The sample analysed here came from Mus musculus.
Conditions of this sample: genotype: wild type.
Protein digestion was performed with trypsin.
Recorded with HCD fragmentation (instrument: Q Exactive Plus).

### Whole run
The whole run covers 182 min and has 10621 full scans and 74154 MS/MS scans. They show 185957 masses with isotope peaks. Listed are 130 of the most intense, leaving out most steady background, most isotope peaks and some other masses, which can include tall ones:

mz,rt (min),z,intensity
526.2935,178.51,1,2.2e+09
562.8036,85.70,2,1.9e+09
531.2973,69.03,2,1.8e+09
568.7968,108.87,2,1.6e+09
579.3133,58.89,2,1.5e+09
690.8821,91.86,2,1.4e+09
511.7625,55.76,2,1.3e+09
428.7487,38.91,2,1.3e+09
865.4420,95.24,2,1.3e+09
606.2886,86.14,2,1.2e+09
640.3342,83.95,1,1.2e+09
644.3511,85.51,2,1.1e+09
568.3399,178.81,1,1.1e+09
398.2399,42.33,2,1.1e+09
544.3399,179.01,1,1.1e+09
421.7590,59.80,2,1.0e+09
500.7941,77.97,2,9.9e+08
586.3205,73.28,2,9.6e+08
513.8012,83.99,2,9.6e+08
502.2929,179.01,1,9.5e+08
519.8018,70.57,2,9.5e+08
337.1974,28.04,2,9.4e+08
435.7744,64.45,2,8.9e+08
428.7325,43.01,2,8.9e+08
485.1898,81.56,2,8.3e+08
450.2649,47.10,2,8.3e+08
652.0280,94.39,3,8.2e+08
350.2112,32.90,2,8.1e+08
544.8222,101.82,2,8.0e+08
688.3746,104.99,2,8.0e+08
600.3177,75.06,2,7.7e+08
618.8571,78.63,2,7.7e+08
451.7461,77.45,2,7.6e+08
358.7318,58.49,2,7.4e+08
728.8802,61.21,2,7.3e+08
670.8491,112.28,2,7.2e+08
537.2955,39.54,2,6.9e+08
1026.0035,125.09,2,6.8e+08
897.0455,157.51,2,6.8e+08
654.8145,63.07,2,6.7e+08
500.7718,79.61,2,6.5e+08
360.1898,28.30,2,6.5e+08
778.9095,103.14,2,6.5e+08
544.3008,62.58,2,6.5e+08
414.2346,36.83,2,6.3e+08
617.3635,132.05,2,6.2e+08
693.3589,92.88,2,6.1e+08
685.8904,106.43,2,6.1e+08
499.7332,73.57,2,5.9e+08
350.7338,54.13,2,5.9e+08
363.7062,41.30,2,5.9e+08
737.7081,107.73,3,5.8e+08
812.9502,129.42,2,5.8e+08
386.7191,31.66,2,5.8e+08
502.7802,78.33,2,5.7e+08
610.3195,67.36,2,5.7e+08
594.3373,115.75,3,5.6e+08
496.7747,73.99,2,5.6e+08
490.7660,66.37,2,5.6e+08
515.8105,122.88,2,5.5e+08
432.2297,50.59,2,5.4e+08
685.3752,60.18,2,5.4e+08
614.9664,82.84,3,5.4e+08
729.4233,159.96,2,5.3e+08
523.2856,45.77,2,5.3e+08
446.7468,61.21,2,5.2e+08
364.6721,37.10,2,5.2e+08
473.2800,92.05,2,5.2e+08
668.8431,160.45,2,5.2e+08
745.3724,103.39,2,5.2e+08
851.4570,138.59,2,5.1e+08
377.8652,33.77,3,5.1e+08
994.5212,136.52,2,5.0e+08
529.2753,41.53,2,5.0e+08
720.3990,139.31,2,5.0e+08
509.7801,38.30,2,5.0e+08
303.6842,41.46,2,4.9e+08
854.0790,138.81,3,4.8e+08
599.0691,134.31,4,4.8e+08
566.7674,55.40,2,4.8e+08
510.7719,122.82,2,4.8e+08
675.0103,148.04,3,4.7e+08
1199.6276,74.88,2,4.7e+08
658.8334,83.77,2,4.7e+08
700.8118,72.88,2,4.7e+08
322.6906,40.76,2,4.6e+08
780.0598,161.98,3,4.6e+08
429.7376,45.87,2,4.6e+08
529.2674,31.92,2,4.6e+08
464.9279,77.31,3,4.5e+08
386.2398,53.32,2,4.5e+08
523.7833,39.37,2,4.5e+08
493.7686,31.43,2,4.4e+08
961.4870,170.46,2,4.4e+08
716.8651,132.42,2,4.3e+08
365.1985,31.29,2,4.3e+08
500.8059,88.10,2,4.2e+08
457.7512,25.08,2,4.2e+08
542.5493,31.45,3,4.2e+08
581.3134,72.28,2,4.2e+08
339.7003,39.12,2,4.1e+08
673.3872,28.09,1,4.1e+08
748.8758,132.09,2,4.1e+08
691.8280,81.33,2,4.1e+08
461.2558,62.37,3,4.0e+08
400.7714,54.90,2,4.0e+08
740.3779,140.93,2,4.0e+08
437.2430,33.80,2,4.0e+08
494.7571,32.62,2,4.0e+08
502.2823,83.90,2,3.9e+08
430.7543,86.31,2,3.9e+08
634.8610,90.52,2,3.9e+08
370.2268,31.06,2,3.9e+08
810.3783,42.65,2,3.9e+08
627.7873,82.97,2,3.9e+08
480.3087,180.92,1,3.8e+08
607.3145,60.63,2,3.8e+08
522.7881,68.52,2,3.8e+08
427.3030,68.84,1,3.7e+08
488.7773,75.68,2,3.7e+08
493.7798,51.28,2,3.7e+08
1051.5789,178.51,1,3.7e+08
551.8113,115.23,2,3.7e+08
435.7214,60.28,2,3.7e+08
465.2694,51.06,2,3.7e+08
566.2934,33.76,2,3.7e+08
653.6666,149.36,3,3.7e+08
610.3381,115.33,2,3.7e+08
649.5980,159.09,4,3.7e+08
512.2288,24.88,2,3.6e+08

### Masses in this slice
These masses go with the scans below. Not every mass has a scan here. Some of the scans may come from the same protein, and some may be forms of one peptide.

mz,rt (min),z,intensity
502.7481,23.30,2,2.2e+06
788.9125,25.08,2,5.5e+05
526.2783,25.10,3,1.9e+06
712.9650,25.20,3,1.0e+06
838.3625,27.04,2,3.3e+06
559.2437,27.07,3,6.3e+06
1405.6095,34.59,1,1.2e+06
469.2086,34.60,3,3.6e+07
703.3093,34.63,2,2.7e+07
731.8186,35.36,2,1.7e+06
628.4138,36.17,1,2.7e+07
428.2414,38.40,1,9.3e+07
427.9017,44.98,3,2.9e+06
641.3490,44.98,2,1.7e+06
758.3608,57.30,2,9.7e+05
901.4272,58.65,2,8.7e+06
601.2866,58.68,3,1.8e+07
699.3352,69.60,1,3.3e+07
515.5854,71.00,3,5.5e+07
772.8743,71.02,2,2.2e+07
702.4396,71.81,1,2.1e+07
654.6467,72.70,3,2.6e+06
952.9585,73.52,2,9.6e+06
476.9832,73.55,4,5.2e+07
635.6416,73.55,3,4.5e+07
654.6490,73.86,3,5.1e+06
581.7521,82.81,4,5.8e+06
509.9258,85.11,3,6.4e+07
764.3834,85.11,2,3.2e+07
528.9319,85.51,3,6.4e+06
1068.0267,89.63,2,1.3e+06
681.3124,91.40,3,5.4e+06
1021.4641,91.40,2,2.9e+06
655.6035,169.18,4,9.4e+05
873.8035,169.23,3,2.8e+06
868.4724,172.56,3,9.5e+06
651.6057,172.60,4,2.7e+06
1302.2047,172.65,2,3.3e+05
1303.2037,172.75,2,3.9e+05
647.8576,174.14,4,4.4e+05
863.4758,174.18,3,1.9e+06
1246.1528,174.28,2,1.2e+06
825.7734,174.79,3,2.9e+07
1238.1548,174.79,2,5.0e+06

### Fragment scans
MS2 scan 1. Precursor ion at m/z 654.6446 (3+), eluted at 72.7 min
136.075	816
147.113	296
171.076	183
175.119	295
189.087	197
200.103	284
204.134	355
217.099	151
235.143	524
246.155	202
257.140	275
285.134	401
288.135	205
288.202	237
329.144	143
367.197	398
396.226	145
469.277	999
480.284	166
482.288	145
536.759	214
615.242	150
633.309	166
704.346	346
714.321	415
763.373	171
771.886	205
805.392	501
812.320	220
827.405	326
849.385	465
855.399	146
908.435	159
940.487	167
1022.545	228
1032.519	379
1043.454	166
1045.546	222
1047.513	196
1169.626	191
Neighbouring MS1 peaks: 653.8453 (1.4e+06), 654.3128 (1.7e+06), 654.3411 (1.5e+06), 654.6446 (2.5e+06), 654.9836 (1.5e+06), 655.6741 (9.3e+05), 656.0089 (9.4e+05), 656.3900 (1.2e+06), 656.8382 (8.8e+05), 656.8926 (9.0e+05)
Top candidate: AQVQLDSDHLEEDIH[Carbamidomethyl]R
ID confidence: long shot
Runners-up: -
Source protein: Neurofilament medium polypeptide (Nefm, P08553), if the peptide is right
Fragment ions:
136.075	816	unknown
147.113	296	unknown
171.076	183	unknown
175.119	295	y1
189.087	197	unknown
200.103	284	b2
204.134	355	unknown
217.099	151	unknown
235.143	524	unknown
246.155	202	unknown
257.140	275	unknown
285.134	401	unknown
288.135	205	unknown
288.202	237	unknown
329.144	143	unknown
367.197	398	unknown
396.226	145	unknown
469.277	999	unknown
480.284	166	unknown
482.288	145	y3
536.759	214	unknown
615.242	150	unknown
633.309	166	unknown
704.346	346	unknown
714.321	415	unknown
763.373	171	unknown
771.886	205	unknown
805.392	501	unknown
812.320	220	unknown
827.405	326	unknown
849.385	465	unknown
855.399	146	y6
908.435	159	unknown
940.487	167	unknown
1022.545	228	unknown
1032.519	379	unknown
1043.454	166	unknown
1045.546	222	unknown
1047.513	196	unknown
1169.626	191	unknown

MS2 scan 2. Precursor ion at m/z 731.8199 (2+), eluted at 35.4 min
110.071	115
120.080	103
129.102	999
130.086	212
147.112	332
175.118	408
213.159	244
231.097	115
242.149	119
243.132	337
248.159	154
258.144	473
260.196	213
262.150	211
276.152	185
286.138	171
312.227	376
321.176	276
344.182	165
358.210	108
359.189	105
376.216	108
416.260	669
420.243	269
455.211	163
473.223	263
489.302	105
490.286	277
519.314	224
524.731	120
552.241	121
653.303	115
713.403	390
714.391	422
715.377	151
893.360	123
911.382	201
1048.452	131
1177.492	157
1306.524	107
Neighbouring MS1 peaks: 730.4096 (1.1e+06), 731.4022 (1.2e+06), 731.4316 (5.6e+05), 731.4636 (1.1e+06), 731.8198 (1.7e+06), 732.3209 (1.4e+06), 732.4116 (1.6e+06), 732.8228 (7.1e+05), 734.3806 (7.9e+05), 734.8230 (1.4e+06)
Top candidate: [Carbamidomethyl]-VEEHEETFEEK
ID confidence: very likely
Runners-up: -
Source protein: Neurofilament medium polypeptide (Nefm, P08553)
Fragment ions:
110.071	115	H immonium
120.080	103	F immonium
129.102	999	a1
130.086	212	y1-NH3
147.112	332	y1
175.118	408	unknown
213.159	244	unknown
231.097	115	unknown
242.149	119	unknown
243.132	337	unknown
248.159	154	unknown
258.144	473	a2
260.196	213	unknown
262.150	211	unknown
276.152	185	y2
286.138	171	b2
312.227	376	unknown
321.176	276	unknown
344.182	165	unknown
358.210	108	unknown
359.189	105	unknown
376.216	108	unknown
416.260	669	unknown
420.243	269	unknown
455.211	163	unknown
473.223	263	unknown
489.302	105	unknown
490.286	277	unknown
519.314	224	unknown
524.731	120	y8(2+)
552.241	121	b4
653.303	115	y5
713.403	390	unknown
714.391	422	unknown
715.377	151	unknown
893.360	123	b7-H2O
911.382	201	b7
1048.452	131	y8
1177.492	157	y9
1306.524	107	y10

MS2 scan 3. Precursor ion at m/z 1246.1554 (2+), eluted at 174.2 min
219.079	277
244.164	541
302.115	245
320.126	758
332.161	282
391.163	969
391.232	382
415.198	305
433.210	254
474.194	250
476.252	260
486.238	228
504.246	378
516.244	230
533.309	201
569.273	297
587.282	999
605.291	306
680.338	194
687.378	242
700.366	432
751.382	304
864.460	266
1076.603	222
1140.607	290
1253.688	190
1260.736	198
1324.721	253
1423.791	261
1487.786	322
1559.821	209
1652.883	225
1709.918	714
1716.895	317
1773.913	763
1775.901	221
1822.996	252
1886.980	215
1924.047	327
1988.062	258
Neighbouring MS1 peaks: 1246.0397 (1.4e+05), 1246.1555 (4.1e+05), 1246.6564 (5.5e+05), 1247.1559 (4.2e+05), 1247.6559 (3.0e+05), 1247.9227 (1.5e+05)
Top candidate: ATM[Oxidation]ALTLGGTAYAIYLLAM[Oxidation]AAFPK
ID confidence: near certain
Runners-up: -
Source protein: Cytochrome c oxidase subunit 7A2, mitochondrial (Cox7a2, P48771)
Fragment ions:
219.079	277	internal-M[Oxidation]A
244.164	541	y2
302.115	245	b3-H2O
320.126	758	b3
332.161	282	internal-M[Oxidation]AL
391.163	969	b4
391.232	382	y3
415.198	305	unknown
433.210	254	internal-TM[Oxidation]AL
474.194	250	unknown
476.252	260	a5
486.238	228	b5-H2O
504.246	378	b5
516.244	230	unknown
533.309	201	y5
569.273	297	unknown
587.282	999	b6-H2O
605.291	306	b6
680.338	194	y6
687.378	242	y7-CH4SO
700.366	432	b7-H2O
751.382	304	y7
864.460	266	y8
1076.603	222	y10-CH4SO
1140.607	290	y10
1253.688	190	y11
1260.736	198	unknown
1324.721	253	y12
1423.791	261	y13-CH4SO
1487.786	322	y13
1559.821	209	unknown
1652.883	225	unknown
1709.918	714	y17-CH4SO
1716.895	317	y16
1773.913	763	y17
1775.901	221	unknown
1822.996	252	y18-CH4SO
1886.980	215	unknown
1924.047	327	y19-CH4SO
1988.062	258	unknown

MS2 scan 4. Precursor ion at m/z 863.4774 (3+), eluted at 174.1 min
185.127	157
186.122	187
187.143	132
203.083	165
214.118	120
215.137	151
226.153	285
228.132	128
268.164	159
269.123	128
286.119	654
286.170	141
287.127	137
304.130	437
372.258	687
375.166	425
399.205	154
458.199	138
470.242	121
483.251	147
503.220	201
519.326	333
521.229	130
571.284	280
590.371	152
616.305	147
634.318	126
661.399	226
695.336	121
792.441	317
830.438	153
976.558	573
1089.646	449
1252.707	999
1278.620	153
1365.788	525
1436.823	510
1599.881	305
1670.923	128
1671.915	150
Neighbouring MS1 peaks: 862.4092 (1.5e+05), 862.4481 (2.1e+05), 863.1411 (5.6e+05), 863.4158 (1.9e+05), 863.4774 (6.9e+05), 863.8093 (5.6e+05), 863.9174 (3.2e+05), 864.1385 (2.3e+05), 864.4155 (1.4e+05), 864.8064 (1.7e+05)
Top candidate: ATMALTLGGTAYAIYLLAMAAFPKK isolated at M+1
ID confidence: near certain
Runners-up: -
Source protein: Cytochrome c oxidase subunit 7A2, mitochondrial (Cox7a2, P48771)
Fragment ions:
185.127	157	internal-AL
186.122	187	unknown
187.143	132	internal-LT-CO
203.083	165	internal-MA
214.118	120	unknown
215.137	151	internal-LT
226.153	285	internal-PK
228.132	128	internal-LGG
268.164	159	unknown
269.123	128	unknown
286.119	654	b3-H2O
286.170	141	unknown
287.127	137	unknown
304.130	437	b3
372.258	687	y3
375.166	425	b4
399.205	154	unknown
458.199	138	unknown
470.242	121	b5-H2O
483.251	147	unknown
503.220	201	unknown
519.326	333	y4
521.229	130	unknown
571.284	280	b6-H2O
590.371	152	unknown
616.305	147	unknown
634.318	126	unknown
661.399	226	y6
695.336	121	unknown
792.441	317	y7
830.438	153	unknown
976.558	573	y9
1089.646	449	y10
1252.707	999	y11
1278.620	153	unknown
1365.788	525	y12
1436.823	510	y13
1599.881	305	y14
1670.923	128	y15
1671.915	150	y15 M+1

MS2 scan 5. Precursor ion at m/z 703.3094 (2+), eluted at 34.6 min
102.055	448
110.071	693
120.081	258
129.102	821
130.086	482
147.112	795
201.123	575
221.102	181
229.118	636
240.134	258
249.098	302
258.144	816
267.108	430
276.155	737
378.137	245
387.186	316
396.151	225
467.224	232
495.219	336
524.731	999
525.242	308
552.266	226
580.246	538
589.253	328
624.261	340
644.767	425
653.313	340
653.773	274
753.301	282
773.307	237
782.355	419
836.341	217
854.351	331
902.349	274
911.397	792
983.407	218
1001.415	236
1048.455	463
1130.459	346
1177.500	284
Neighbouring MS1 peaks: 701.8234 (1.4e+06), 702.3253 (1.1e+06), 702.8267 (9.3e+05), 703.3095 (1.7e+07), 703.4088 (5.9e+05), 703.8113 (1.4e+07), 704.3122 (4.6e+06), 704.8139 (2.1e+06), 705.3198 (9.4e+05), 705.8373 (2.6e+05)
Relative to scan 2, this peptide measures about 57.02 Da lighter. Recurring here: scan 2's y1, y2, y5, y8, y8(2+) and y9. Shifted by that mass: scan 2's b2 to 229.12, b4 to 495.22, b7 to 854.35.
Top candidate: VEEHEETFEEK
ID confidence: near certain
Runners-up: -
Source protein: Neurofilament medium polypeptide (Nefm, P08553)
Fragment ions:
102.055	448	E immonium
110.071	693	H immonium
120.081	258	F immonium
129.102	821	y1-H2O
130.086	482	y1-NH3
147.112	795	y1
201.123	575	a2
221.102	181	unknown
229.118	636	b2
240.134	258	unknown
249.098	302	internal-EH-H2O
258.144	816	y2-H2O
267.108	430	internal-EH
276.155	737	y2
378.137	245	internal-EEH-H2O
387.186	316	y3-H2O
396.151	225	internal-EEH
467.224	232	a4
495.219	336	b4
524.731	999	y8(2+)
525.242	308	unknown
552.266	226	y4
580.246	538	y9-H2O(2+)
589.253	328	y9(2+)
624.261	340	b5
644.767	425	y10-H2O(2+)
653.313	340	y5
653.773	274	y10(2+)
753.301	282	b6
773.307	237	unknown
782.355	419	y6
836.341	217	b7-H2O
854.351	331	b7
902.349	274	unknown
911.397	792	y7
983.407	218	b8-H2O
1001.415	236	b8
1048.455	463	y8
1130.459	346	b9
1177.500	284	y9

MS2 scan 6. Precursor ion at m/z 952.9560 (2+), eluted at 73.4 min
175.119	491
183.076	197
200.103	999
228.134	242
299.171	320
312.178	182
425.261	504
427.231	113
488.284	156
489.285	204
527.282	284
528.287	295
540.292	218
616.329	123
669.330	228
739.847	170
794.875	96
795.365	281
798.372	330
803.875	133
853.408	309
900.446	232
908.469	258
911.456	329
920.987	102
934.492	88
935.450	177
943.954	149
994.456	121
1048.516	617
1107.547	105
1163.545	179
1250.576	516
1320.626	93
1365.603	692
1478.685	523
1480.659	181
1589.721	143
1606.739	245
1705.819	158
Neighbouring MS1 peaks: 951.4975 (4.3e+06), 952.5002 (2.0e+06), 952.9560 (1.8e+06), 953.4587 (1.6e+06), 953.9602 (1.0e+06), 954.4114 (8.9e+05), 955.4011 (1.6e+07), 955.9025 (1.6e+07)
Top candidate: AQVQLDSDHLEEDIHR
ID confidence: near certain
Runners-up: -
Source protein: Neurofilament medium polypeptide (Nefm, P08553)
Fragment ions:
175.119	491	y1
183.076	197	b2-NH3
200.103	999	b2
228.134	242	internal-QV
299.171	320	b3
312.178	182	y2
425.261	504	y3
427.231	113	b4
488.284	156	unknown
489.285	204	unknown
527.282	284	unknown
528.287	295	unknown
540.292	218	y4
616.329	123	unknown
669.330	228	y5
739.847	170	y12(2+)
794.875	96	y13-H2O(2+)
795.365	281	y13-NH3(2+)
798.372	330	y6
803.875	133	y13(2+)
853.408	309	y14(2+)
900.446	232	unknown
908.469	258	unknown
911.456	329	y7
920.987	102	unknown
934.492	88	unknown
935.450	177	unknown
943.954	149	prec-H2O(2+)
994.456	121	b9
1048.516	617	y8
1107.547	105	b10
1163.545	179	y9
1250.576	516	y10
1320.626	93	unknown
1365.603	692	unknown
1478.685	523	y12
1480.659	181	b13
1589.721	143	y13-NH3
1606.739	245	y13
1705.819	158	y14

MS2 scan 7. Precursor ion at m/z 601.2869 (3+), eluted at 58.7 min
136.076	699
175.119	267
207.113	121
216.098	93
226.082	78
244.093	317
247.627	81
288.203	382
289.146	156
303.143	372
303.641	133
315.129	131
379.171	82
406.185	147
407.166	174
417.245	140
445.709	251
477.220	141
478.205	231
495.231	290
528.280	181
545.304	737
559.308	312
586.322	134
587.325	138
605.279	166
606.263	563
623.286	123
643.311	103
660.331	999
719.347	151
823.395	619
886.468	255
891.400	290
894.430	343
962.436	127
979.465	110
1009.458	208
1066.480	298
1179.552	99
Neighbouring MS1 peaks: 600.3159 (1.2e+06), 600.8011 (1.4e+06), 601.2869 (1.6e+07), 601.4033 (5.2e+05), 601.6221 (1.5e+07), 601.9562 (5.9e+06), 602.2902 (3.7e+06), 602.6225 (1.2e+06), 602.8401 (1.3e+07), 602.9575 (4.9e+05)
Top candidate: QASHAQLGDAYDQEIR
ID confidence: near certain
Runners-up: -
Source protein: Neurofilament medium polypeptide (Nefm, P08553)
Fragment ions:
136.076	699	Y immonium
175.119	267	y1
207.113	121	unknown
216.098	93	internal-DQ-CO
226.082	78	unknown
244.093	317	internal-DQ
247.627	81	unknown
288.203	382	y2
289.146	156	unknown
303.143	372	b6-H2O(2+)
303.641	133	unknown
315.129	131	unknown
379.171	82	unknown
406.185	147	b4-H2O
407.166	174	b4-NH3
417.245	140	y3
445.709	251	b9-H2O(2+)
477.220	141	b5-H2O
478.205	231	b5-NH3
495.231	290	b5
528.280	181	y4-NH3
545.304	737	y4
559.308	312	unknown
586.322	134	unknown
587.325	138	unknown
605.279	166	b6-H2O
606.263	563	b6-NH3
623.286	123	b6
643.311	103	y5-NH3
660.331	999	y5
719.347	151	b7-NH3
823.395	619	y6
886.468	255	unknown
891.400	290	b9-NH3
894.430	343	y7
962.436	127	b10-NH3
979.465	110	b10
1009.458	208	y8
1066.480	298	y9
1179.552	99	unknown

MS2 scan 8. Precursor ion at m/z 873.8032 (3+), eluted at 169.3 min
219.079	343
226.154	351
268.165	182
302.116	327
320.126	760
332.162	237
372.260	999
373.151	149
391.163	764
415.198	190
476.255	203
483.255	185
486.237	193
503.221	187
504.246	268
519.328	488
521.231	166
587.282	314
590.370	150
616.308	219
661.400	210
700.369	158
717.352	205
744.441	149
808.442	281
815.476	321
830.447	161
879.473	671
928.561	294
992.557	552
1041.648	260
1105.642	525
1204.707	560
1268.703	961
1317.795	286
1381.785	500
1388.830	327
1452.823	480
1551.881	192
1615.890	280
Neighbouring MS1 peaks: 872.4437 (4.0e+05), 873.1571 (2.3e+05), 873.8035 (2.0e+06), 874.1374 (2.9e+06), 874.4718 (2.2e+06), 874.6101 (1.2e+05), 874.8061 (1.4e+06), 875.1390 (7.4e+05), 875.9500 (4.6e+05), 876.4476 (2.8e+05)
Against scan 3, this peptide measures about 128.09 Da heavier. Recurring here: scan 3's b3, b4 and b5. Shifted by that mass: that scan's y2 to 372.26 (y3 here), y3 to 519.33 (y4 here), y5 to 661.40 (y6 here), y6 to 808.44 (y7 here), y7 to 879.47 (y8 here).
Top candidate: ATM[Oxidation]ALTLGGTAYAIYLLAM[Oxidation]AAFPKK
ID confidence: near certain
Runners-up: -
Source protein: Cytochrome c oxidase subunit 7A2, mitochondrial (Cox7a2, P48771)
Fragment ions:
219.079	343	internal-M[Oxidation]A
226.154	351	internal-PK
268.165	182	unknown
302.116	327	b3-H2O
320.126	760	b3
332.162	237	internal-M[Oxidation]AL
372.260	999	y3
373.151	149	b4-H2O
391.163	764	b4
415.198	190	unknown
476.255	203	a5
483.255	185	unknown
486.237	193	b5-H2O
503.221	187	unknown
504.246	268	b5
519.328	488	y4
521.231	166	unknown
587.282	314	b6-H2O
590.370	150	y5
616.308	219	unknown
661.400	210	y6
700.369	158	b7-H2O
717.352	205	unknown
744.441	149	y7-CH4SO
808.442	281	y7
815.476	321	y8-CH4SO
830.447	161	unknown
879.473	671	y8
928.561	294	y9-CH4SO
992.557	552	y9
1041.648	260	y10-CH4SO
1105.642	525	y10
1204.707	560	y11-CH4SO
1268.703	961	y11
1317.795	286	y12-CH4SO
1381.785	500	y12
1388.830	327	y13-CH4SO
1452.823	480	y13
1551.881	192	y14-CH4SO
1615.890	280	y14

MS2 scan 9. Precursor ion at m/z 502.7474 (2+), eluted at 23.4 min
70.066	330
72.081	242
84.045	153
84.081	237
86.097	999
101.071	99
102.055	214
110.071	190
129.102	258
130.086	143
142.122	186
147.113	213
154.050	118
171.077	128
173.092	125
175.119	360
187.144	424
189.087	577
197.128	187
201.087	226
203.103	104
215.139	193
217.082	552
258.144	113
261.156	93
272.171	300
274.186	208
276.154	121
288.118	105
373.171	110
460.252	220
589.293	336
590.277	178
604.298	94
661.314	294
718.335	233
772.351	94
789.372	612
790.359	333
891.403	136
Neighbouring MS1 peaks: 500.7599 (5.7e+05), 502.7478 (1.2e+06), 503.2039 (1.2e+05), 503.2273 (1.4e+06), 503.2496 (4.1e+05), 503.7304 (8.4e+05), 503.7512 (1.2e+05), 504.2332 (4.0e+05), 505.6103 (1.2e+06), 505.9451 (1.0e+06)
Top candidate: LTEAAEQ[Deamidated]NK
ID confidence: likely
Runners-up: LTEAAEQN[Deamidated]K (long shot)
Positional isomers that this scan does not fully resolve.
Source protein: Neurofilament medium polypeptide (Nefm, P08553)
Fragment ions (best match):
70.066	330	unknown
72.081	242	unknown
84.045	153	E-H2O immonium
84.081	237	K-NH3 immonium
86.097	999	L/I immonium
101.071	99	unknown
102.055	214	E immonium
110.071	190	unknown
129.102	258	y1-H2O
130.086	143	y1-NH3
142.122	186	unknown
147.113	213	y1
154.050	118	unknown
171.077	128	unknown
173.092	125	unknown
175.119	360	unknown
187.144	424	a2
189.087	577	unknown
197.128	187	b2-H2O
201.087	226	unknown
203.103	104	unknown
215.139	193	b2
217.082	552	unknown
258.144	113	unknown
261.156	93	y2
272.171	300	unknown
274.186	208	unknown
276.154	121	unknown
288.118	105	unknown
373.171	110	y3-NH3
460.252	220	unknown
589.293	336	unknown
590.277	178	y5
604.298	94	unknown
661.314	294	y6
718.335	233	unknown
772.351	94	y7-H2O
789.372	612	unknown
790.359	333	y7
891.403	136	y8

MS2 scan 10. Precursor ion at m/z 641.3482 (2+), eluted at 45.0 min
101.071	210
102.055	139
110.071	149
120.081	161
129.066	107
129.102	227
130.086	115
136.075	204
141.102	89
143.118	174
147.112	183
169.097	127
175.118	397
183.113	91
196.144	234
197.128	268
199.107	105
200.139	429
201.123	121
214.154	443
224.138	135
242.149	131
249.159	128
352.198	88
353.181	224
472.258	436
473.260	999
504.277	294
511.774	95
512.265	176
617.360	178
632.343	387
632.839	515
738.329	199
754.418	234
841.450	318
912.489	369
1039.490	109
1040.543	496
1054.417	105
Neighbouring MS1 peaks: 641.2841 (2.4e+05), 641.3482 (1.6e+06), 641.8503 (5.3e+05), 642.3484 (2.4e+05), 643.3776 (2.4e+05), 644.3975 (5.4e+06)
Top candidate: QIQASHITVER
ID confidence: near certain
Runners-up: -
Source protein: Neurofilament medium polypeptide (Nefm, P08553)
Fragment ions:
101.071	210	a1
102.055	139	E immonium
110.071	149	H immonium
120.081	161	unknown
129.066	107	unknown
129.102	227	unknown
130.086	115	unknown
136.075	204	unknown
141.102	89	unknown
143.118	174	unknown
147.112	183	unknown
169.097	127	unknown
175.118	397	y1
183.113	91	internal-TV-H2O
196.144	234	unknown
197.128	268	unknown
199.107	105	unknown
200.139	429	unknown
201.123	121	internal-TV
214.154	443	a2
224.138	135	b2-H2O
242.149	131	b2
249.159	128	unknown
352.198	88	b3-H2O
353.181	224	b3-NH3
472.258	436	unknown
473.260	999	unknown
504.277	294	y4
511.774	95	y9-H2O(2+)
512.265	176	y9-NH3(2+)
617.360	178	y5
632.343	387	prec-H2O(2+)
632.839	515	prec-NH3(2+)
738.329	199	unknown
754.418	234	y6
841.450	318	y7
912.489	369	y8
1039.490	109	unknown
1040.543	496	y9
1054.417	105	unknown

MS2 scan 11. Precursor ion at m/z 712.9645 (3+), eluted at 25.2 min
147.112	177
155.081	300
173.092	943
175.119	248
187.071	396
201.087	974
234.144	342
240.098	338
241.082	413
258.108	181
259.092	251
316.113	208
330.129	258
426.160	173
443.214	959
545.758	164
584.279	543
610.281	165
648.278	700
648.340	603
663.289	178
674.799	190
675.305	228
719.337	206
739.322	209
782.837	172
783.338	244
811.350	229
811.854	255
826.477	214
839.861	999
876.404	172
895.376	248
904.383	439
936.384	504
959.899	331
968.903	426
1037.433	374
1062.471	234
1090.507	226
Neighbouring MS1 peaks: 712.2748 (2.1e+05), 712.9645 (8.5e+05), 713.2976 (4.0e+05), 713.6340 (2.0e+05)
Top candidate: AEEEGGSEEEGSDRSPQESK
ID confidence: near certain
Runners-up: -
Source protein: Neurofilament medium polypeptide (Nefm, P08553)
Fragment ions:
147.112	177	y1
155.081	300	unknown
173.092	943	a2
175.119	248	unknown
187.071	396	internal-EG
201.087	974	b2
234.144	342	y2
240.098	338	internal-QE-H2O
241.082	413	internal-EE-H2O
258.108	181	internal-QE
259.092	251	internal-EE
316.113	208	internal-EEG
330.129	258	b3
426.160	173	unknown
443.214	959	unknown
545.758	164	y10(2+)
584.279	543	unknown
610.281	165	y11(2+)
648.278	700	unknown
648.340	603	unknown
663.289	178	unknown
674.799	190	y12(2+)
675.305	228	y12(2+) M+1
719.337	206	unknown
739.322	209	y13(2+)
782.837	172	y14(2+)
783.338	244	y14(2+) M+1
811.350	229	y15(2+)
811.854	255	y15(2+) M+1
826.477	214	unknown
839.861	999	y16(2+)
876.404	172	unknown
895.376	248	y17-H2O(2+)
904.383	439	y17(2+)
936.384	504	unknown
959.899	331	y18-H2O(2+)
968.903	426	y18(2+)
1037.433	374	unknown
1062.471	234	unknown
1090.507	226	y10

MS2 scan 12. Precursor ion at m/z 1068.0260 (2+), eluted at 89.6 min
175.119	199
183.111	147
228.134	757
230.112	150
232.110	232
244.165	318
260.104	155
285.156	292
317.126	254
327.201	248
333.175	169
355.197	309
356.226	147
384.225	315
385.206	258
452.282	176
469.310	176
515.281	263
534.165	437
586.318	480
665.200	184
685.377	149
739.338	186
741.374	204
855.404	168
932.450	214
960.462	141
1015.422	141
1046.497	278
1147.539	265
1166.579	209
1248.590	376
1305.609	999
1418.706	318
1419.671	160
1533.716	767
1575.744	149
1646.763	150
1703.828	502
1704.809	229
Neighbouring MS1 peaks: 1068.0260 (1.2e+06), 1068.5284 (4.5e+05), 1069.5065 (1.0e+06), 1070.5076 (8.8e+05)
Top candidate: unknown

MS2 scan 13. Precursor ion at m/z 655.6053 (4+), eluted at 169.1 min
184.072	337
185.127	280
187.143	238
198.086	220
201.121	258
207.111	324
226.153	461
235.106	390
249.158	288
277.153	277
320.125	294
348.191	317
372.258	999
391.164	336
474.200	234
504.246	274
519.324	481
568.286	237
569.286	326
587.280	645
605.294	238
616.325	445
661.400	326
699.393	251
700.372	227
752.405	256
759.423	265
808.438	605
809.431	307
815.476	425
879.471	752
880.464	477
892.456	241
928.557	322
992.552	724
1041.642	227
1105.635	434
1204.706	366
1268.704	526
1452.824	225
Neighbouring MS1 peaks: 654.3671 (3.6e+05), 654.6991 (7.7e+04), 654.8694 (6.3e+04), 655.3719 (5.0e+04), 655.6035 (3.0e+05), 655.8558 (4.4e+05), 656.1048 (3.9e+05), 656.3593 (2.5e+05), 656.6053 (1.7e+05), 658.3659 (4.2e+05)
Same neutral mass as scan 8, at another charge and at about the same time. Recurring here: scan 8's y4, y6, y7, y8, y9, y10, y11 and y13.
Top candidate: ATM[Oxidation]ALTLGGTAYAIYLLAM[Oxidation]AAFPKK
ID confidence: near certain
Runners-up: -
Source protein: Cytochrome c oxidase subunit 7A2, mitochondrial (Cox7a2, P48771)
Fragment ions:
184.072	337	unknown
185.127	280	internal-AL
187.143	238	unknown
198.086	220	unknown
201.121	258	unknown
207.111	324	internal-AY-CO
226.153	461	internal-PK
235.106	390	internal-AY
249.158	288	internal-IY-CO
277.153	277	internal-IY
320.125	294	b3
348.191	317	internal-YAI
372.258	999	y3
391.164	336	b4
474.200	234	unknown
504.246	274	b5
519.324	481	y4
568.286	237	unknown
569.286	326	unknown
587.280	645	b6-H2O
605.294	238	b6
616.325	445	unknown
661.400	326	y6
699.393	251	unknown
700.372	227	b7-H2O
752.405	256	unknown
759.423	265	unknown
808.438	605	y7
809.431	307	unknown
815.476	425	y8-CH4SO
879.471	752	y8
880.464	477	unknown
892.456	241	unknown
928.557	322	y9-CH4SO
992.552	724	y9
1041.642	227	y10-CH4SO
1105.635	434	y10
1204.706	366	y11-CH4SO
1268.704	526	y11
1452.824	225	y13

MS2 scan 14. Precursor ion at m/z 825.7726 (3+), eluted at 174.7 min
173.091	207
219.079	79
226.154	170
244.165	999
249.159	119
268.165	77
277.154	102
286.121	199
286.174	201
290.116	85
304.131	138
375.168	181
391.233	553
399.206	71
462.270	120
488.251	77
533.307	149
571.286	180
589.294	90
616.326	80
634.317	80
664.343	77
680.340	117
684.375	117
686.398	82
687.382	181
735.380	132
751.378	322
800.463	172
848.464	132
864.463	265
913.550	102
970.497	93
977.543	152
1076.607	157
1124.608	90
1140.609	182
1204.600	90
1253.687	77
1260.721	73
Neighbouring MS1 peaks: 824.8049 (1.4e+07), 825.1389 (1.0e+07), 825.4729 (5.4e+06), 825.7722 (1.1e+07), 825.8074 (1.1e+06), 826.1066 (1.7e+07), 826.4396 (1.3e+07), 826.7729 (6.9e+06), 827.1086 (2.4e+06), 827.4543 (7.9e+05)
Compared with scan 3, this peptide measures about 16.00 Da lighter. The peaks in common include scan 3's y2, y3, y5, y6, y7, y8, y10 and y11. Shifted by that mass: scan 3's b3 to 304.13, b4 to 375.17, b5 to 488.25, b6 to 589.29.
Top candidate: ATMALTLGGTAYAIYLLAM[Oxidation]AAFPK
ID confidence: near certain
Runners-up: -
Source protein: Cytochrome c oxidase subunit 7A2, mitochondrial (Cox7a2, P48771)
Fragment ions:
173.091	207	b2
219.079	79	internal-AM[Oxidation]
226.154	170	y2-H2O
244.165	999	y2
249.159	119	internal-IY-CO
268.165	77	internal-ALT-H2O
277.154	102	internal-IY
286.121	199	b3-H2O
286.174	201	internal-ALT
290.116	85	internal-AM[Oxidation]A
304.131	138	b3
375.168	181	b4
391.233	553	y3
399.206	71	unknown
462.270	120	y4
488.251	77	b5
533.307	149	y5
571.286	180	b6-H2O
589.294	90	b6
616.326	80	unknown
634.317	80	unknown
664.343	77	unknown
680.340	117	y6
684.375	117	b7-H2O
686.398	82	unknown
687.382	181	y7-CH4SO
735.380	132	unknown
751.378	322	y7
800.463	172	y8-CH4SO
848.464	132	unknown
864.463	265	y8
913.550	102	y9-CH4SO
970.497	93	b11-H2O
977.543	152	y9
1076.607	157	y10-CH4SO
1124.608	90	unknown
1140.609	182	y10
1204.600	90	b13-H2O
1253.687	77	y11
1260.721	73	unknown

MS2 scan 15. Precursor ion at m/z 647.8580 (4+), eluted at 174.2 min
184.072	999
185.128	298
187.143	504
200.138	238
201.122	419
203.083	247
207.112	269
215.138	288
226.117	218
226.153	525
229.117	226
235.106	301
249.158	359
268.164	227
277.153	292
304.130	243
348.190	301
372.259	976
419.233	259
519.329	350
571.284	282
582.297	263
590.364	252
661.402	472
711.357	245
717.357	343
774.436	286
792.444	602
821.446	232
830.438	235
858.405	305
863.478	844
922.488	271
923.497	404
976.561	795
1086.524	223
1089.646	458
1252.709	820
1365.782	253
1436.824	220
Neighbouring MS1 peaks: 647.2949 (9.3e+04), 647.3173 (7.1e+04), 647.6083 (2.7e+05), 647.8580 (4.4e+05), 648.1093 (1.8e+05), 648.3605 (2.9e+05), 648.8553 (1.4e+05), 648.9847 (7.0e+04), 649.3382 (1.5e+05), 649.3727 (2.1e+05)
Top candidate: ATMALTLGGTAYAIYLLAMAAFPKK isolated at M+1
ID confidence: near certain
Runners-up: -
Source protein: Cytochrome c oxidase subunit 7A2, mitochondrial (Cox7a2, P48771)
Fragment ions:
184.072	999	unknown
185.128	298	internal-AL
187.143	504	internal-LT-CO
200.138	238	unknown
201.122	419	unknown
203.083	247	internal-MA
207.112	269	internal-AY-CO
215.138	288	internal-LT
226.117	218	unknown
226.153	525	internal-PK
229.117	226	unknown
235.106	301	internal-AY
249.158	359	internal-IY-CO
268.164	227	unknown
277.153	292	internal-IY
304.130	243	b3
348.190	301	internal-YAI
372.259	976	y3
419.233	259	unknown
519.329	350	y4
571.284	282	b6-H2O
582.297	263	unknown
590.364	252	y5
661.402	472	y6
711.357	245	unknown
717.357	343	unknown
774.436	286	unknown
792.444	602	y7
821.446	232	unknown
830.438	235	unknown
858.405	305	unknown
863.478	844	y8
922.488	271	unknown
923.497	404	unknown
976.561	795	y9
1086.524	223	unknown
1089.646	458	y10
1252.709	820	y11
1365.782	253	y12
1436.824	220	y13

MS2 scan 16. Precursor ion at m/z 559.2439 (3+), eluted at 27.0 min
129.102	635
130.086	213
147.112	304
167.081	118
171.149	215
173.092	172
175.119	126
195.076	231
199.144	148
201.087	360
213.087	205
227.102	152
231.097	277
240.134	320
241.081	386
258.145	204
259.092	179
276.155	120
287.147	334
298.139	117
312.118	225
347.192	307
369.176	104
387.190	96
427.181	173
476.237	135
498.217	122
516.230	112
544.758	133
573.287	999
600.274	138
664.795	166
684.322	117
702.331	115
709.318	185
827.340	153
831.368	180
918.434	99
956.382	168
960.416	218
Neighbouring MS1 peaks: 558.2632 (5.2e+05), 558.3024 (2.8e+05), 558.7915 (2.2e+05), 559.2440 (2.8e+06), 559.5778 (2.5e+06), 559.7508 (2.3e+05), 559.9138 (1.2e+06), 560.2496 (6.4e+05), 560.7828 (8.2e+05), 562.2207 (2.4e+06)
Top candidate: EEAEEKEEEPEAEK
ID confidence: near certain
Runners-up: -
Source protein: Neurofilament medium polypeptide (Nefm, P08553)
Fragment ions:
129.102	635	y1-H2O
130.086	213	y1-NH3
147.112	304	y1
167.081	118	unknown
171.149	215	unknown
173.092	172	internal-EA-CO
175.119	126	unknown
195.076	231	unknown
199.144	148	unknown
201.087	360	internal-EA
213.087	205	unknown
227.102	152	internal-EP
231.097	277	a2
240.134	320	unknown
241.081	386	b2-H2O
258.145	204	y2-H2O
259.092	179	b2
276.155	120	y2
287.147	334	y5(2+)
298.139	117	internal-PEA
312.118	225	b3-H2O
347.192	307	y3
369.176	104	internal-EEK-H2O
387.190	96	internal-EEK
427.181	173	internal-EPEA
476.237	135	y4
498.217	122	unknown
516.230	112	y13(3+)
544.758	133	y9(2+)
573.287	999	y5
600.274	138	y10-H2O(2+)
664.795	166	y11-H2O(2+)
684.322	117	y6-H2O
702.331	115	y6
709.318	185	y12(2+)
827.340	153	b7-H2O
831.368	180	y7
918.434	99	unknown
956.382	168	b8-H2O
960.416	218	y8

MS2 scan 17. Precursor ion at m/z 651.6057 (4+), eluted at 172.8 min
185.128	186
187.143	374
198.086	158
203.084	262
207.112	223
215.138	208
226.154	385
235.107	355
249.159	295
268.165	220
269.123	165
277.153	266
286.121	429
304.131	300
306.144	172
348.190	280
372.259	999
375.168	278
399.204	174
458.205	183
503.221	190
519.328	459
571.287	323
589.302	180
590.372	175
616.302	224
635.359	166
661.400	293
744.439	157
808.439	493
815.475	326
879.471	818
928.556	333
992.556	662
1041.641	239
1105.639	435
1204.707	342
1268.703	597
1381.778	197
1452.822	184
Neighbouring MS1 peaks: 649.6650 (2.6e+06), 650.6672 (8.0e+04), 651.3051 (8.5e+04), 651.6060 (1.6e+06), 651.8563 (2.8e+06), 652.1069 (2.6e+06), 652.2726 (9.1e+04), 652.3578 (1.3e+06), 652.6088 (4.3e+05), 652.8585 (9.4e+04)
Compared with scan 8, the neutral mass is about 15.99 Da lighter. Recurring here: that scan's y6, y7, y8, y9, y10, y11, y12 and y13. Shifted by that mass: that scan's b3 to 304.13, b4 to 375.17.
Top candidate: ATMALTLGGTAYAIYLLAM[Oxidation]AAFPKK
ID confidence: near certain
Runners-up: -
Source protein: Cytochrome c oxidase subunit 7A2, mitochondrial (Cox7a2, P48771)
Fragment ions:
185.128	186	internal-AL
187.143	374	internal-LT-CO
198.086	158	unknown
203.084	262	internal-MA
207.112	223	internal-AY-CO
215.138	208	internal-LT
226.154	385	internal-PK
235.107	355	internal-AY
249.159	295	internal-IY-CO
268.165	220	unknown
269.123	165	unknown
277.153	266	internal-IY
286.121	429	b3-H2O
304.131	300	b3
306.144	172	internal-AYA
348.190	280	internal-YAI
372.259	999	y3
375.168	278	b4
399.204	174	unknown
458.205	183	unknown
503.221	190	unknown
519.328	459	y4
571.287	323	b6-H2O
589.302	180	b6
590.372	175	unknown
616.302	224	unknown
635.359	166	unknown
661.400	293	y6
744.439	157	y7-CH4SO
808.439	493	y7
815.475	326	y8-CH4SO
879.471	818	y8
928.556	333	y9-CH4SO
992.556	662	y9
1041.641	239	y10-CH4SO
1105.639	435	y10
1204.707	342	y11-CH4SO
1268.703	597	y11
1381.778	197	y12
1452.822	184	y13

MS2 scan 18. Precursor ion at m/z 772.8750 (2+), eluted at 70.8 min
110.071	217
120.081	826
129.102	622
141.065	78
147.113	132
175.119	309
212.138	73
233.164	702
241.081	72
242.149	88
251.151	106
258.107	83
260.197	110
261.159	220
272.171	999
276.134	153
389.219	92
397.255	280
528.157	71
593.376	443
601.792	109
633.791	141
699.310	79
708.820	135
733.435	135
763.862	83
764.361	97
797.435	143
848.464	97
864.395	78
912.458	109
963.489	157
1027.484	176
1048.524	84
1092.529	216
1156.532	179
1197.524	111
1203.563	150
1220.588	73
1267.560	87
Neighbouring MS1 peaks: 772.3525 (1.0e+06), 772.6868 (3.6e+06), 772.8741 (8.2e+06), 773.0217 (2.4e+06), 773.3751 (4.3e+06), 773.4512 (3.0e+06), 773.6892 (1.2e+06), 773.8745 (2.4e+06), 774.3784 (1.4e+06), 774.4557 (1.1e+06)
Top candidate: LFQEDN[Deamidated]GM[Oxidation]PVHLK
ID confidence: near certain
Runners-up: -
Source protein: Cytochrome c oxidase subunit 7A2, mitochondrial (Cox7a2, P48771)
Fragment ions:
110.071	217	H immonium
120.081	826	F immonium
129.102	622	y1-H2O
141.065	78	unknown
147.113	132	y1
175.119	309	unknown
212.138	73	unknown
233.164	702	a2
241.081	72	unknown
242.149	88	unknown
251.151	106	internal-HL
258.107	83	internal-QE
260.197	110	y2
261.159	220	b2
272.171	999	unknown
276.134	153	internal-FQ
389.219	92	b3
397.255	280	y3
528.157	71	unknown
593.376	443	y5
601.792	109	unknown
633.791	141	y11-H2O(2+)
699.310	79	unknown
708.820	135	unknown
733.435	135	y7-CH4SO
763.862	83	prec-H2O(2+)
764.361	97	prec-NH3(2+)
797.435	143	y7
848.464	97	y8-CH4SO
864.395	78	unknown
912.458	109	y8
963.489	157	y9-CH4SO
1027.484	176	y9
1048.524	84	unknown
1092.529	216	y10-CH4SO
1156.532	179	y10
1197.524	111	unknown
1203.563	150	unknown
1220.588	73	y11-CH4SO
1267.560	87	unknown

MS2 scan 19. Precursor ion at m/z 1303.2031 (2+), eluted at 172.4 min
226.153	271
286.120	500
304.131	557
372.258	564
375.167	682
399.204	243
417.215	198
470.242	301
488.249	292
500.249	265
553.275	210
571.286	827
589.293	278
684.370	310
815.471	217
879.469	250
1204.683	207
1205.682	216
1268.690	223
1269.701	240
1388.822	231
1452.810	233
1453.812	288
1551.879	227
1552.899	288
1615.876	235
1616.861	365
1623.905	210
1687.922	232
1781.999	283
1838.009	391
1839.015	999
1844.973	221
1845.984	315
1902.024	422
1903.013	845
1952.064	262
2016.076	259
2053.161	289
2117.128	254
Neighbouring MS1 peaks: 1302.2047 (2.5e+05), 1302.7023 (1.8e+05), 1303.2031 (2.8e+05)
Top candidate: ATMALTLGGTAYAIYLLAM[Oxidation]AAFPKK isolated at M+2
ID confidence: very likely
Runners-up: -
Source protein: Cytochrome c oxidase subunit 7A2, mitochondrial (Cox7a2, P48771)
Fragment ions:
226.153	271	internal-PK
286.120	500	b3-H2O
304.131	557	b3
372.258	564	y3
375.167	682	b4
399.204	243	unknown
417.215	198	internal-TMAL
470.242	301	b5-H2O
488.249	292	b5
500.249	265	unknown
553.275	210	unknown
571.286	827	b6-H2O
589.293	278	b6
684.370	310	b7-H2O
815.471	217	y8-CH4SO
879.469	250	y8
1204.683	207	unknown
1205.682	216	unknown
1268.690	223	y11
1269.701	240	y11 M+1
1388.822	231	y13-CH4SO
1452.810	233	y13
1453.812	288	y13 M+1
1551.879	227	y14-CH4SO
1552.899	288	unknown
1615.876	235	y14
1616.861	365	unknown
1623.905	210	unknown
1687.922	232	unknown
1781.999	283	unknown
1838.009	391	y18-CH4SO
1839.015	999	y18-CH4SO M+1
1844.973	221	y17
1845.984	315	y17 M+1
1902.024	422	y18
1903.013	845	y18 M+1
1952.064	262	unknown
2016.076	259	unknown
2053.161	289	unknown
2117.128	254	unknown

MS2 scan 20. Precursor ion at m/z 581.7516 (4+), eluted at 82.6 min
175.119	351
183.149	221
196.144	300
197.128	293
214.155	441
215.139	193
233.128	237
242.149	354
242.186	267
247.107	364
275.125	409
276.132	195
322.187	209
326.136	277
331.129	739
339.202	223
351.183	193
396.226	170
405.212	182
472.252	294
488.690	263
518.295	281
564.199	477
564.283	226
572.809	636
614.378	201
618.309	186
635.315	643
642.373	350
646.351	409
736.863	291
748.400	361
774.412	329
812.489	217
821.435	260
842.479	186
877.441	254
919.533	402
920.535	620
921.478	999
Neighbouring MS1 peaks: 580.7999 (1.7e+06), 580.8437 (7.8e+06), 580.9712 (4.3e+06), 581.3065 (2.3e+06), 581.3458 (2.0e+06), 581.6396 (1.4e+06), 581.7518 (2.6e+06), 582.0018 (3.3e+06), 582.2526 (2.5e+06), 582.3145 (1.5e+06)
Top candidate: HHC[Carbamidomethyl]EPYTSFC[Carbamidomethyl]QEIYSHTK
ID confidence: very likely
Runners-up: -
Source protein: MICOS complex subunit Mic26 (Apoo, Q9DCZ4)
Fragment ions:
175.119	351	unknown
183.149	221	unknown
196.144	300	unknown
197.128	293	unknown
214.155	441	unknown
215.139	193	unknown
233.128	237	unknown
242.149	354	unknown
242.186	267	unknown
247.107	364	unknown
275.125	409	b2
276.132	195	unknown
322.187	209	unknown
326.136	277	unknown
331.129	739	b5(2+)
339.202	223	unknown
351.183	193	unknown
396.226	170	unknown
405.212	182	unknown
472.252	294	y4
488.690	263	unknown
518.295	281	unknown
564.199	477	b4
564.283	226	unknown
572.809	636	unknown
614.378	201	unknown
618.309	186	unknown
635.315	643	y5
642.373	350	unknown
646.351	409	unknown
736.863	291	unknown
748.400	361	y6
774.412	329	unknown
812.489	217	unknown
821.435	260	unknown
842.479	186	unknown
877.441	254	y7
919.533	402	unknown
920.535	620	unknown
921.478	999	unknown

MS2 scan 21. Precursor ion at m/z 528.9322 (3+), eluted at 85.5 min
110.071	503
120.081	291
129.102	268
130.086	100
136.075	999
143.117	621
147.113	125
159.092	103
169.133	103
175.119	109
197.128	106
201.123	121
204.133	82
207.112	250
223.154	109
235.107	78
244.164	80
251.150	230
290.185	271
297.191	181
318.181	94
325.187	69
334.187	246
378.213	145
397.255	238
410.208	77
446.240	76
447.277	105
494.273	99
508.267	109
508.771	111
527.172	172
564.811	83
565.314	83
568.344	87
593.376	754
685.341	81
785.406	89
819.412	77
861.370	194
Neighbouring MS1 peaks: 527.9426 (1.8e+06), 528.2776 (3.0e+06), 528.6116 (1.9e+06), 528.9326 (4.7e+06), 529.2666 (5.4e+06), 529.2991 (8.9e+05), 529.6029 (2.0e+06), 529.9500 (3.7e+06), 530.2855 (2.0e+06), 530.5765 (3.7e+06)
Relative to scan 18, the neutral mass is about 40.04 Da heavier. Recurring here: scan 18's y1, y3 and y5.
Top candidate: [Carbamidomethyl]-LFQEDNGMPVHLK
ID confidence: likely
Runners-up: -
Source protein: Cytochrome c oxidase subunit 7A2, mitochondrial (Cox7a2, P48771), if the peptide is right
Fragment ions:
110.071	503	H immonium
120.081	291	F immonium
129.102	268	y1-H2O
130.086	100	y1-NH3
136.075	999	unknown
143.117	621	a1
147.113	125	y1
159.092	103	unknown
169.133	103	internal-PV-CO
175.119	109	unknown
197.128	106	internal-PV
201.123	121	unknown
204.133	82	unknown
207.112	250	unknown
223.154	109	internal-HL-CO
235.107	78	unknown
244.164	80	unknown
251.150	230	internal-HL
290.185	271	a2
297.191	181	y5(2+)
318.181	94	b2
325.187	69	unknown
334.187	246	internal-PVH
378.213	145	unknown
397.255	238	y3
410.208	77	unknown
446.240	76	b3
447.277	105	unknown
494.273	99	unknown
508.267	109	unknown
508.771	111	unknown
527.172	172	unknown
564.811	83	unknown
565.314	83	unknown
568.344	87	unknown
593.376	754	y5
685.341	81	unknown
785.406	89	unknown
819.412	77	unknown
861.370	194	b7

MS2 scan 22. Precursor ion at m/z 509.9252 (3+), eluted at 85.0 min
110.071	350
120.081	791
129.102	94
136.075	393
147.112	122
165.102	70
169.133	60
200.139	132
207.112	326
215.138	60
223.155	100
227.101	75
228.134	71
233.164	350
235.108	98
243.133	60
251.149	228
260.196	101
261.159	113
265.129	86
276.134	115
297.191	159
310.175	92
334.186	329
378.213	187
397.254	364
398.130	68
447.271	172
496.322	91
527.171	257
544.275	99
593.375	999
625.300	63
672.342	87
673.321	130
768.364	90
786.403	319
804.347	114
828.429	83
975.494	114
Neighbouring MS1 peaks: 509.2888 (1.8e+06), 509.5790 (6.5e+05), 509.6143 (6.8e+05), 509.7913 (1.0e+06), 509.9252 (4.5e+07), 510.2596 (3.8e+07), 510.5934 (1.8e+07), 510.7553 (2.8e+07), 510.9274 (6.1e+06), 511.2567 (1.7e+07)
Against scan 18, the neutral mass is about 16.98 Da lighter. The peaks in common include scan 18's b2, y1, y2, y3 and y5.
Top candidate: LFQEDNGMPVHLK
ID confidence: near certain
Runners-up: -
Source protein: Cytochrome c oxidase subunit 7A2, mitochondrial (Cox7a2, P48771)
Fragment ions:
110.071	350	H immonium
120.081	791	F immonium
129.102	94	y1-H2O
136.075	393	unknown
147.112	122	y1
165.102	70	unknown
169.133	60	unknown
200.139	132	unknown
207.112	326	unknown
215.138	60	unknown
223.155	100	internal-HL-CO
227.101	75	unknown
228.134	71	unknown
233.164	350	a2
235.108	98	unknown
243.133	60	unknown
251.149	228	internal-HL
260.196	101	y2
261.159	113	b2
265.129	86	unknown
276.134	115	internal-FQ
297.191	159	y5(2+)
310.175	92	unknown
334.186	329	internal-PVH
378.213	187	unknown
397.254	364	y3
398.130	68	unknown
447.271	172	internal-PVHL
496.322	91	y4
527.171	257	unknown
544.275	99	unknown
593.375	999	y5
625.300	63	y11-H2O(2+)
672.342	87	unknown
673.321	130	unknown
768.364	90	unknown
786.403	319	unknown
804.347	114	b7
828.429	83	unknown
975.494	114	unknown

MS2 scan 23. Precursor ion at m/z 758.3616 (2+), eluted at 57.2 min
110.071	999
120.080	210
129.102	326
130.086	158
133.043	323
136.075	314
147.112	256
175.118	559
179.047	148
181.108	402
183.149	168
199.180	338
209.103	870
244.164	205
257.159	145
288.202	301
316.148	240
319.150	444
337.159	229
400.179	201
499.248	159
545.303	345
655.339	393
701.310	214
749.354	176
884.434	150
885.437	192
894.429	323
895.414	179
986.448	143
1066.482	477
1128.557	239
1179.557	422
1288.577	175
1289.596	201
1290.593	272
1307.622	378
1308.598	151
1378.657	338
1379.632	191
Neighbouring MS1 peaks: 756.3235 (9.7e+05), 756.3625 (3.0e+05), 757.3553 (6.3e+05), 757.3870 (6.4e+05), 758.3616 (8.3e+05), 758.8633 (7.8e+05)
Compared with scan 7, the neutral mass is about 286.13 Da lighter. Shared peaks include scan 7's y1, y2, y4, y7 and y9. Shifted by that mass: scan 7's b5 to 209.10 (b2 here), b6 to 337.16 (b3 here).
Top candidate: HAQLGDAYDQEIR
ID confidence: near certain
Runners-up: -
Source protein: Neurofilament medium polypeptide (Nefm, P08553)
Fragment ions:
110.071	999	H immonium
120.080	210	unknown
129.102	326	unknown
130.086	158	unknown
133.043	323	unknown
136.075	314	Y immonium
147.112	256	unknown
175.118	559	y1
179.047	148	unknown
181.108	402	a2
183.149	168	unknown
199.180	338	unknown
209.103	870	b2
244.164	205	unknown
257.159	145	unknown
288.202	301	y2
316.148	240	unknown
319.150	444	b3-H2O
337.159	229	b3
400.179	201	unknown
499.248	159	unknown
545.303	345	y4
655.339	393	unknown
701.310	214	unknown
749.354	176	prec-H2O(2+)
884.434	150	unknown
885.437	192	unknown
894.429	323	y7
895.414	179	unknown
986.448	143	unknown
1066.482	477	y9
1128.557	239	unknown
1179.557	422	y10
1288.577	175	unknown
1289.596	201	y11-H2O
1290.593	272	y11-NH3
1307.622	378	y11
1308.598	151	unknown
1378.657	338	y12
1379.632	191	unknown

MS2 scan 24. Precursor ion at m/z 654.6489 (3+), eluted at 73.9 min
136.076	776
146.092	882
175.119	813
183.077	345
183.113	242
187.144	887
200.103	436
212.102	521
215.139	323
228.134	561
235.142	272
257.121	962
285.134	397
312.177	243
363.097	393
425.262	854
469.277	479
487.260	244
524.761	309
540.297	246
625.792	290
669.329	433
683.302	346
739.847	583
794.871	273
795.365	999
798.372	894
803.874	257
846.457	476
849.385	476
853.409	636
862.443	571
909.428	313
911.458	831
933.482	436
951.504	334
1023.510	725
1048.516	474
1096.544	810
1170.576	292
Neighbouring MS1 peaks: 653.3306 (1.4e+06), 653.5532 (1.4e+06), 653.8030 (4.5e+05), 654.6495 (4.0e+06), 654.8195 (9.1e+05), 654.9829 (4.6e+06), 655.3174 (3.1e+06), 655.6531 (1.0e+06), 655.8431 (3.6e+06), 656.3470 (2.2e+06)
Top candidate: not identified

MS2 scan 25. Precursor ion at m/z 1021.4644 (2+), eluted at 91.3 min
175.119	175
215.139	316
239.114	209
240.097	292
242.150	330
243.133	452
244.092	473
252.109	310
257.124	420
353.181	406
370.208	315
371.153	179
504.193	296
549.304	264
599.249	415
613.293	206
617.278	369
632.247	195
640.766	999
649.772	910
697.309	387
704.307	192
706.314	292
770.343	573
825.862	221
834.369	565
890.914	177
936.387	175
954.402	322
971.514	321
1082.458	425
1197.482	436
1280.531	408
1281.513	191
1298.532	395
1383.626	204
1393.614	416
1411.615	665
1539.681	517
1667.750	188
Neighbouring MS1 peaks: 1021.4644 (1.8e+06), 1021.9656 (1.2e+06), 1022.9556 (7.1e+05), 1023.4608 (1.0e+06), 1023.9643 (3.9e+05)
Top candidate: HNHDLSSYQDTIQQLEN
ID confidence: near certain
Runners-up: -
Source protein: Neurofilament medium polypeptide (Nefm, P08553)
Fragment ions:
175.119	175	unknown
215.139	316	internal-TI
239.114	209	unknown
240.097	292	unknown
242.150	330	internal-IQ
243.133	452	internal-LE
244.092	473	y2-H2O
252.109	310	b2
257.124	420	internal-QQ
353.181	406	unknown
370.208	315	internal-IQQ
371.153	179	b3-H2O
504.193	296	b4
549.304	264	unknown
599.249	415	b10(2+)
613.293	206	y5-H2O
617.278	369	b5
632.247	195	unknown
640.766	999	b11-H2O(2+)
649.772	910	b11(2+)
697.309	387	b12-H2O(2+)
704.307	192	b6
706.314	292	b12(2+)
770.343	573	b13(2+)
825.862	221	b14-NH3(2+)
834.369	565	b14(2+)
890.914	177	b15(2+)
936.387	175	b8-H2O
954.402	322	b8
971.514	321	unknown
1082.458	425	b9
1197.482	436	b10
1280.531	408	b11-H2O
1281.513	191	b11-NH3
1298.532	395	b11
1383.626	204	a12
1393.614	416	b12-H2O
1411.615	665	b12
1539.681	517	b13
1667.750	188	b14

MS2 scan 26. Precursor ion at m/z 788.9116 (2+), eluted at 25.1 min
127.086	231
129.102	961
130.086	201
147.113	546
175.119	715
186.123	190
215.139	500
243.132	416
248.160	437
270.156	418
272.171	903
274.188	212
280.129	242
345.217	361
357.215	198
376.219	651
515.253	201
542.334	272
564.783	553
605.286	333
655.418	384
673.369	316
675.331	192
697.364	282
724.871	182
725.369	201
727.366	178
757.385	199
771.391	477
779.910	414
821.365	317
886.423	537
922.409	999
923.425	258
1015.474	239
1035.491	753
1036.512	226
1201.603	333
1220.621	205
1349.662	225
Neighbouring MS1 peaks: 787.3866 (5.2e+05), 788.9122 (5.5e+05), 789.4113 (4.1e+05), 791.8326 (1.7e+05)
Top candidate: KVEK[Carbamidomethyl]ITSEGGDGATK
ID confidence: very likely
Runners-up: -
Source protein: Neurofilament medium polypeptide (Nefm, P08553)
Fragment ions:
127.086	231	unknown
129.102	961	y1-H2O
130.086	201	y1-NH3
147.113	546	y1
175.119	715	unknown
186.123	190	unknown
215.139	500	internal-IT
243.132	416	unknown
248.160	437	y2
270.156	418	unknown
272.171	903	unknown
274.188	212	unknown
280.129	242	unknown
345.217	361	unknown
357.215	198	b3
376.219	651	y4
515.253	201	unknown
542.334	272	b4
564.783	553	unknown
605.286	333	y7
655.418	384	b5
673.369	316	unknown
675.331	192	y13(2+)
697.364	282	unknown
724.871	182	y14(2+)
725.369	201	y14(2+) M+1
727.366	178	unknown
757.385	199	unknown
771.391	477	unknown
779.910	414	prec-H2O(2+)
821.365	317	y9
886.423	537	unknown
922.409	999	y10
923.425	258	unknown
1015.474	239	unknown
1035.491	753	y11
1036.512	226	unknown
1201.603	333	b11
1220.621	205	y12
1349.662	225	y13

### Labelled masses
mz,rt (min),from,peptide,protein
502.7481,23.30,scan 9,LTEAAEQ[Deamidated]NK (site uncertain),Nefm
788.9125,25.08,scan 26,KVEK[Carbamidomethyl]ITSEGGDGATK,Nefm
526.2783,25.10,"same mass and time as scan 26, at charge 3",KVEK[Carbamidomethyl]ITSEGGDGATK,Nefm
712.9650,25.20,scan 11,AEEEGGSEEEGSDRSPQESK,Nefm
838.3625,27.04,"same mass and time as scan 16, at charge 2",EEAEEKEEEPEAEK,Nefm
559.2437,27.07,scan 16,EEAEEKEEEPEAEK,Nefm
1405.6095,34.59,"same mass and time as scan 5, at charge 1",VEEHEETFEEK,Nefm
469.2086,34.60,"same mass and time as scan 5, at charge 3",VEEHEETFEEK,Nefm
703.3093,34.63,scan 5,VEEHEETFEEK,Nefm
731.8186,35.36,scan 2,[Carbamidomethyl]-VEEHEETFEEK,Nefm
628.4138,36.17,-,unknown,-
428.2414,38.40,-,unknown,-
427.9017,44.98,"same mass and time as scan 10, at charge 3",QIQASHITVER,Nefm
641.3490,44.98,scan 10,QIQASHITVER,Nefm
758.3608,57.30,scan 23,HAQLGDAYDQEIR,Nefm
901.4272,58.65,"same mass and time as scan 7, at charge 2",QASHAQLGDAYDQEIR,Nefm
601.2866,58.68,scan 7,QASHAQLGDAYDQEIR,Nefm
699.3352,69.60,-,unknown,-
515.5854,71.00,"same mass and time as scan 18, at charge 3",LFQEDN[Deamidated]GM[Oxidation]PVHLK,Cox7a2
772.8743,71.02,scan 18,LFQEDN[Deamidated]GM[Oxidation]PVHLK,Cox7a2
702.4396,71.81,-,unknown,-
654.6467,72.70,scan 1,AQVQLDSDHLEEDIH[Carbamidomethyl]R (only a guess),"Nefm, if the peptide is right"
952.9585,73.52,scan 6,AQVQLDSDHLEEDIHR,Nefm
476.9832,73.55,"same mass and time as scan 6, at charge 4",AQVQLDSDHLEEDIHR,Nefm
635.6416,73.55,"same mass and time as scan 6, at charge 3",AQVQLDSDHLEEDIHR,Nefm
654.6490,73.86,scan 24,unknown,-
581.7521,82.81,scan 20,HHC[Carbamidomethyl]EPYTSFC[Carbamidomethyl]QEIYSHTK,Apoo
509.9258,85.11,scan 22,LFQEDNGMPVHLK,Cox7a2
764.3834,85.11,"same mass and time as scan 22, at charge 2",LFQEDNGMPVHLK,Cox7a2
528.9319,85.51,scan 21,[Carbamidomethyl]-LFQEDNGMPVHLK (uncertain),"Cox7a2, if the peptide is right"
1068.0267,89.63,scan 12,unknown,-
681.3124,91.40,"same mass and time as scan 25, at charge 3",HNHDLSSYQDTIQQLEN,Nefm
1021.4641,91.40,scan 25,HNHDLSSYQDTIQQLEN,Nefm
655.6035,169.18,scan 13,ATM[Oxidation]ALTLGGTAYAIYLLAM[Oxidation]AAFPKK,Cox7a2
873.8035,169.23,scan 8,ATM[Oxidation]ALTLGGTAYAIYLLAM[Oxidation]AAFPKK,Cox7a2
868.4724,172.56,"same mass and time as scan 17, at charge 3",ATMALTLGGTAYAIYLLAM[Oxidation]AAFPKK,Cox7a2
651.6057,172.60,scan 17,ATMALTLGGTAYAIYLLAM[Oxidation]AAFPKK,Cox7a2
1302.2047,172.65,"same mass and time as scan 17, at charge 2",ATMALTLGGTAYAIYLLAM[Oxidation]AAFPKK,Cox7a2
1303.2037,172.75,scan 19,ATMALTLGGTAYAIYLLAM[Oxidation]AAFPKK isolated at M+2,Cox7a2
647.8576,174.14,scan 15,ATMALTLGGTAYAIYLLAMAAFPKK isolated at M+1,Cox7a2
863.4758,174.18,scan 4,ATMALTLGGTAYAIYLLAMAAFPKK isolated at M+1,Cox7a2
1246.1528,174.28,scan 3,ATM[Oxidation]ALTLGGTAYAIYLLAM[Oxidation]AAFPK,Cox7a2
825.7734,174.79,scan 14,ATMALTLGGTAYAIYLLAM[Oxidation]AAFPK,Cox7a2
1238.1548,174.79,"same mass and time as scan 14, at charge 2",ATMALTLGGTAYAIYLLAM[Oxidation]AAFPK,Cox7a2

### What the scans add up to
- Scans 2, 5, 6, 7, 9, 10, 11, 16, 23, 25 and 26: 10 peptides of Neurofilament medium polypeptide (Nefm, P08553). These scans cover residues 138-153, 167-182, 246-256, 297-305, 350-366, 488-501, 709-728, 789-803 and 815-825 of its 848 residues. Scan 1 may belong here too.
- Scans 3, 4, 8, 13, 14, 15, 17, 18, 19 and 22: 3 peptides of Cytochrome c oxidase subunit 7A2, mitochondrial (Cox7a2, P48771). These scans cover residues 34-46 and 57-81 of its 83 residues. Scan 21 may belong here too.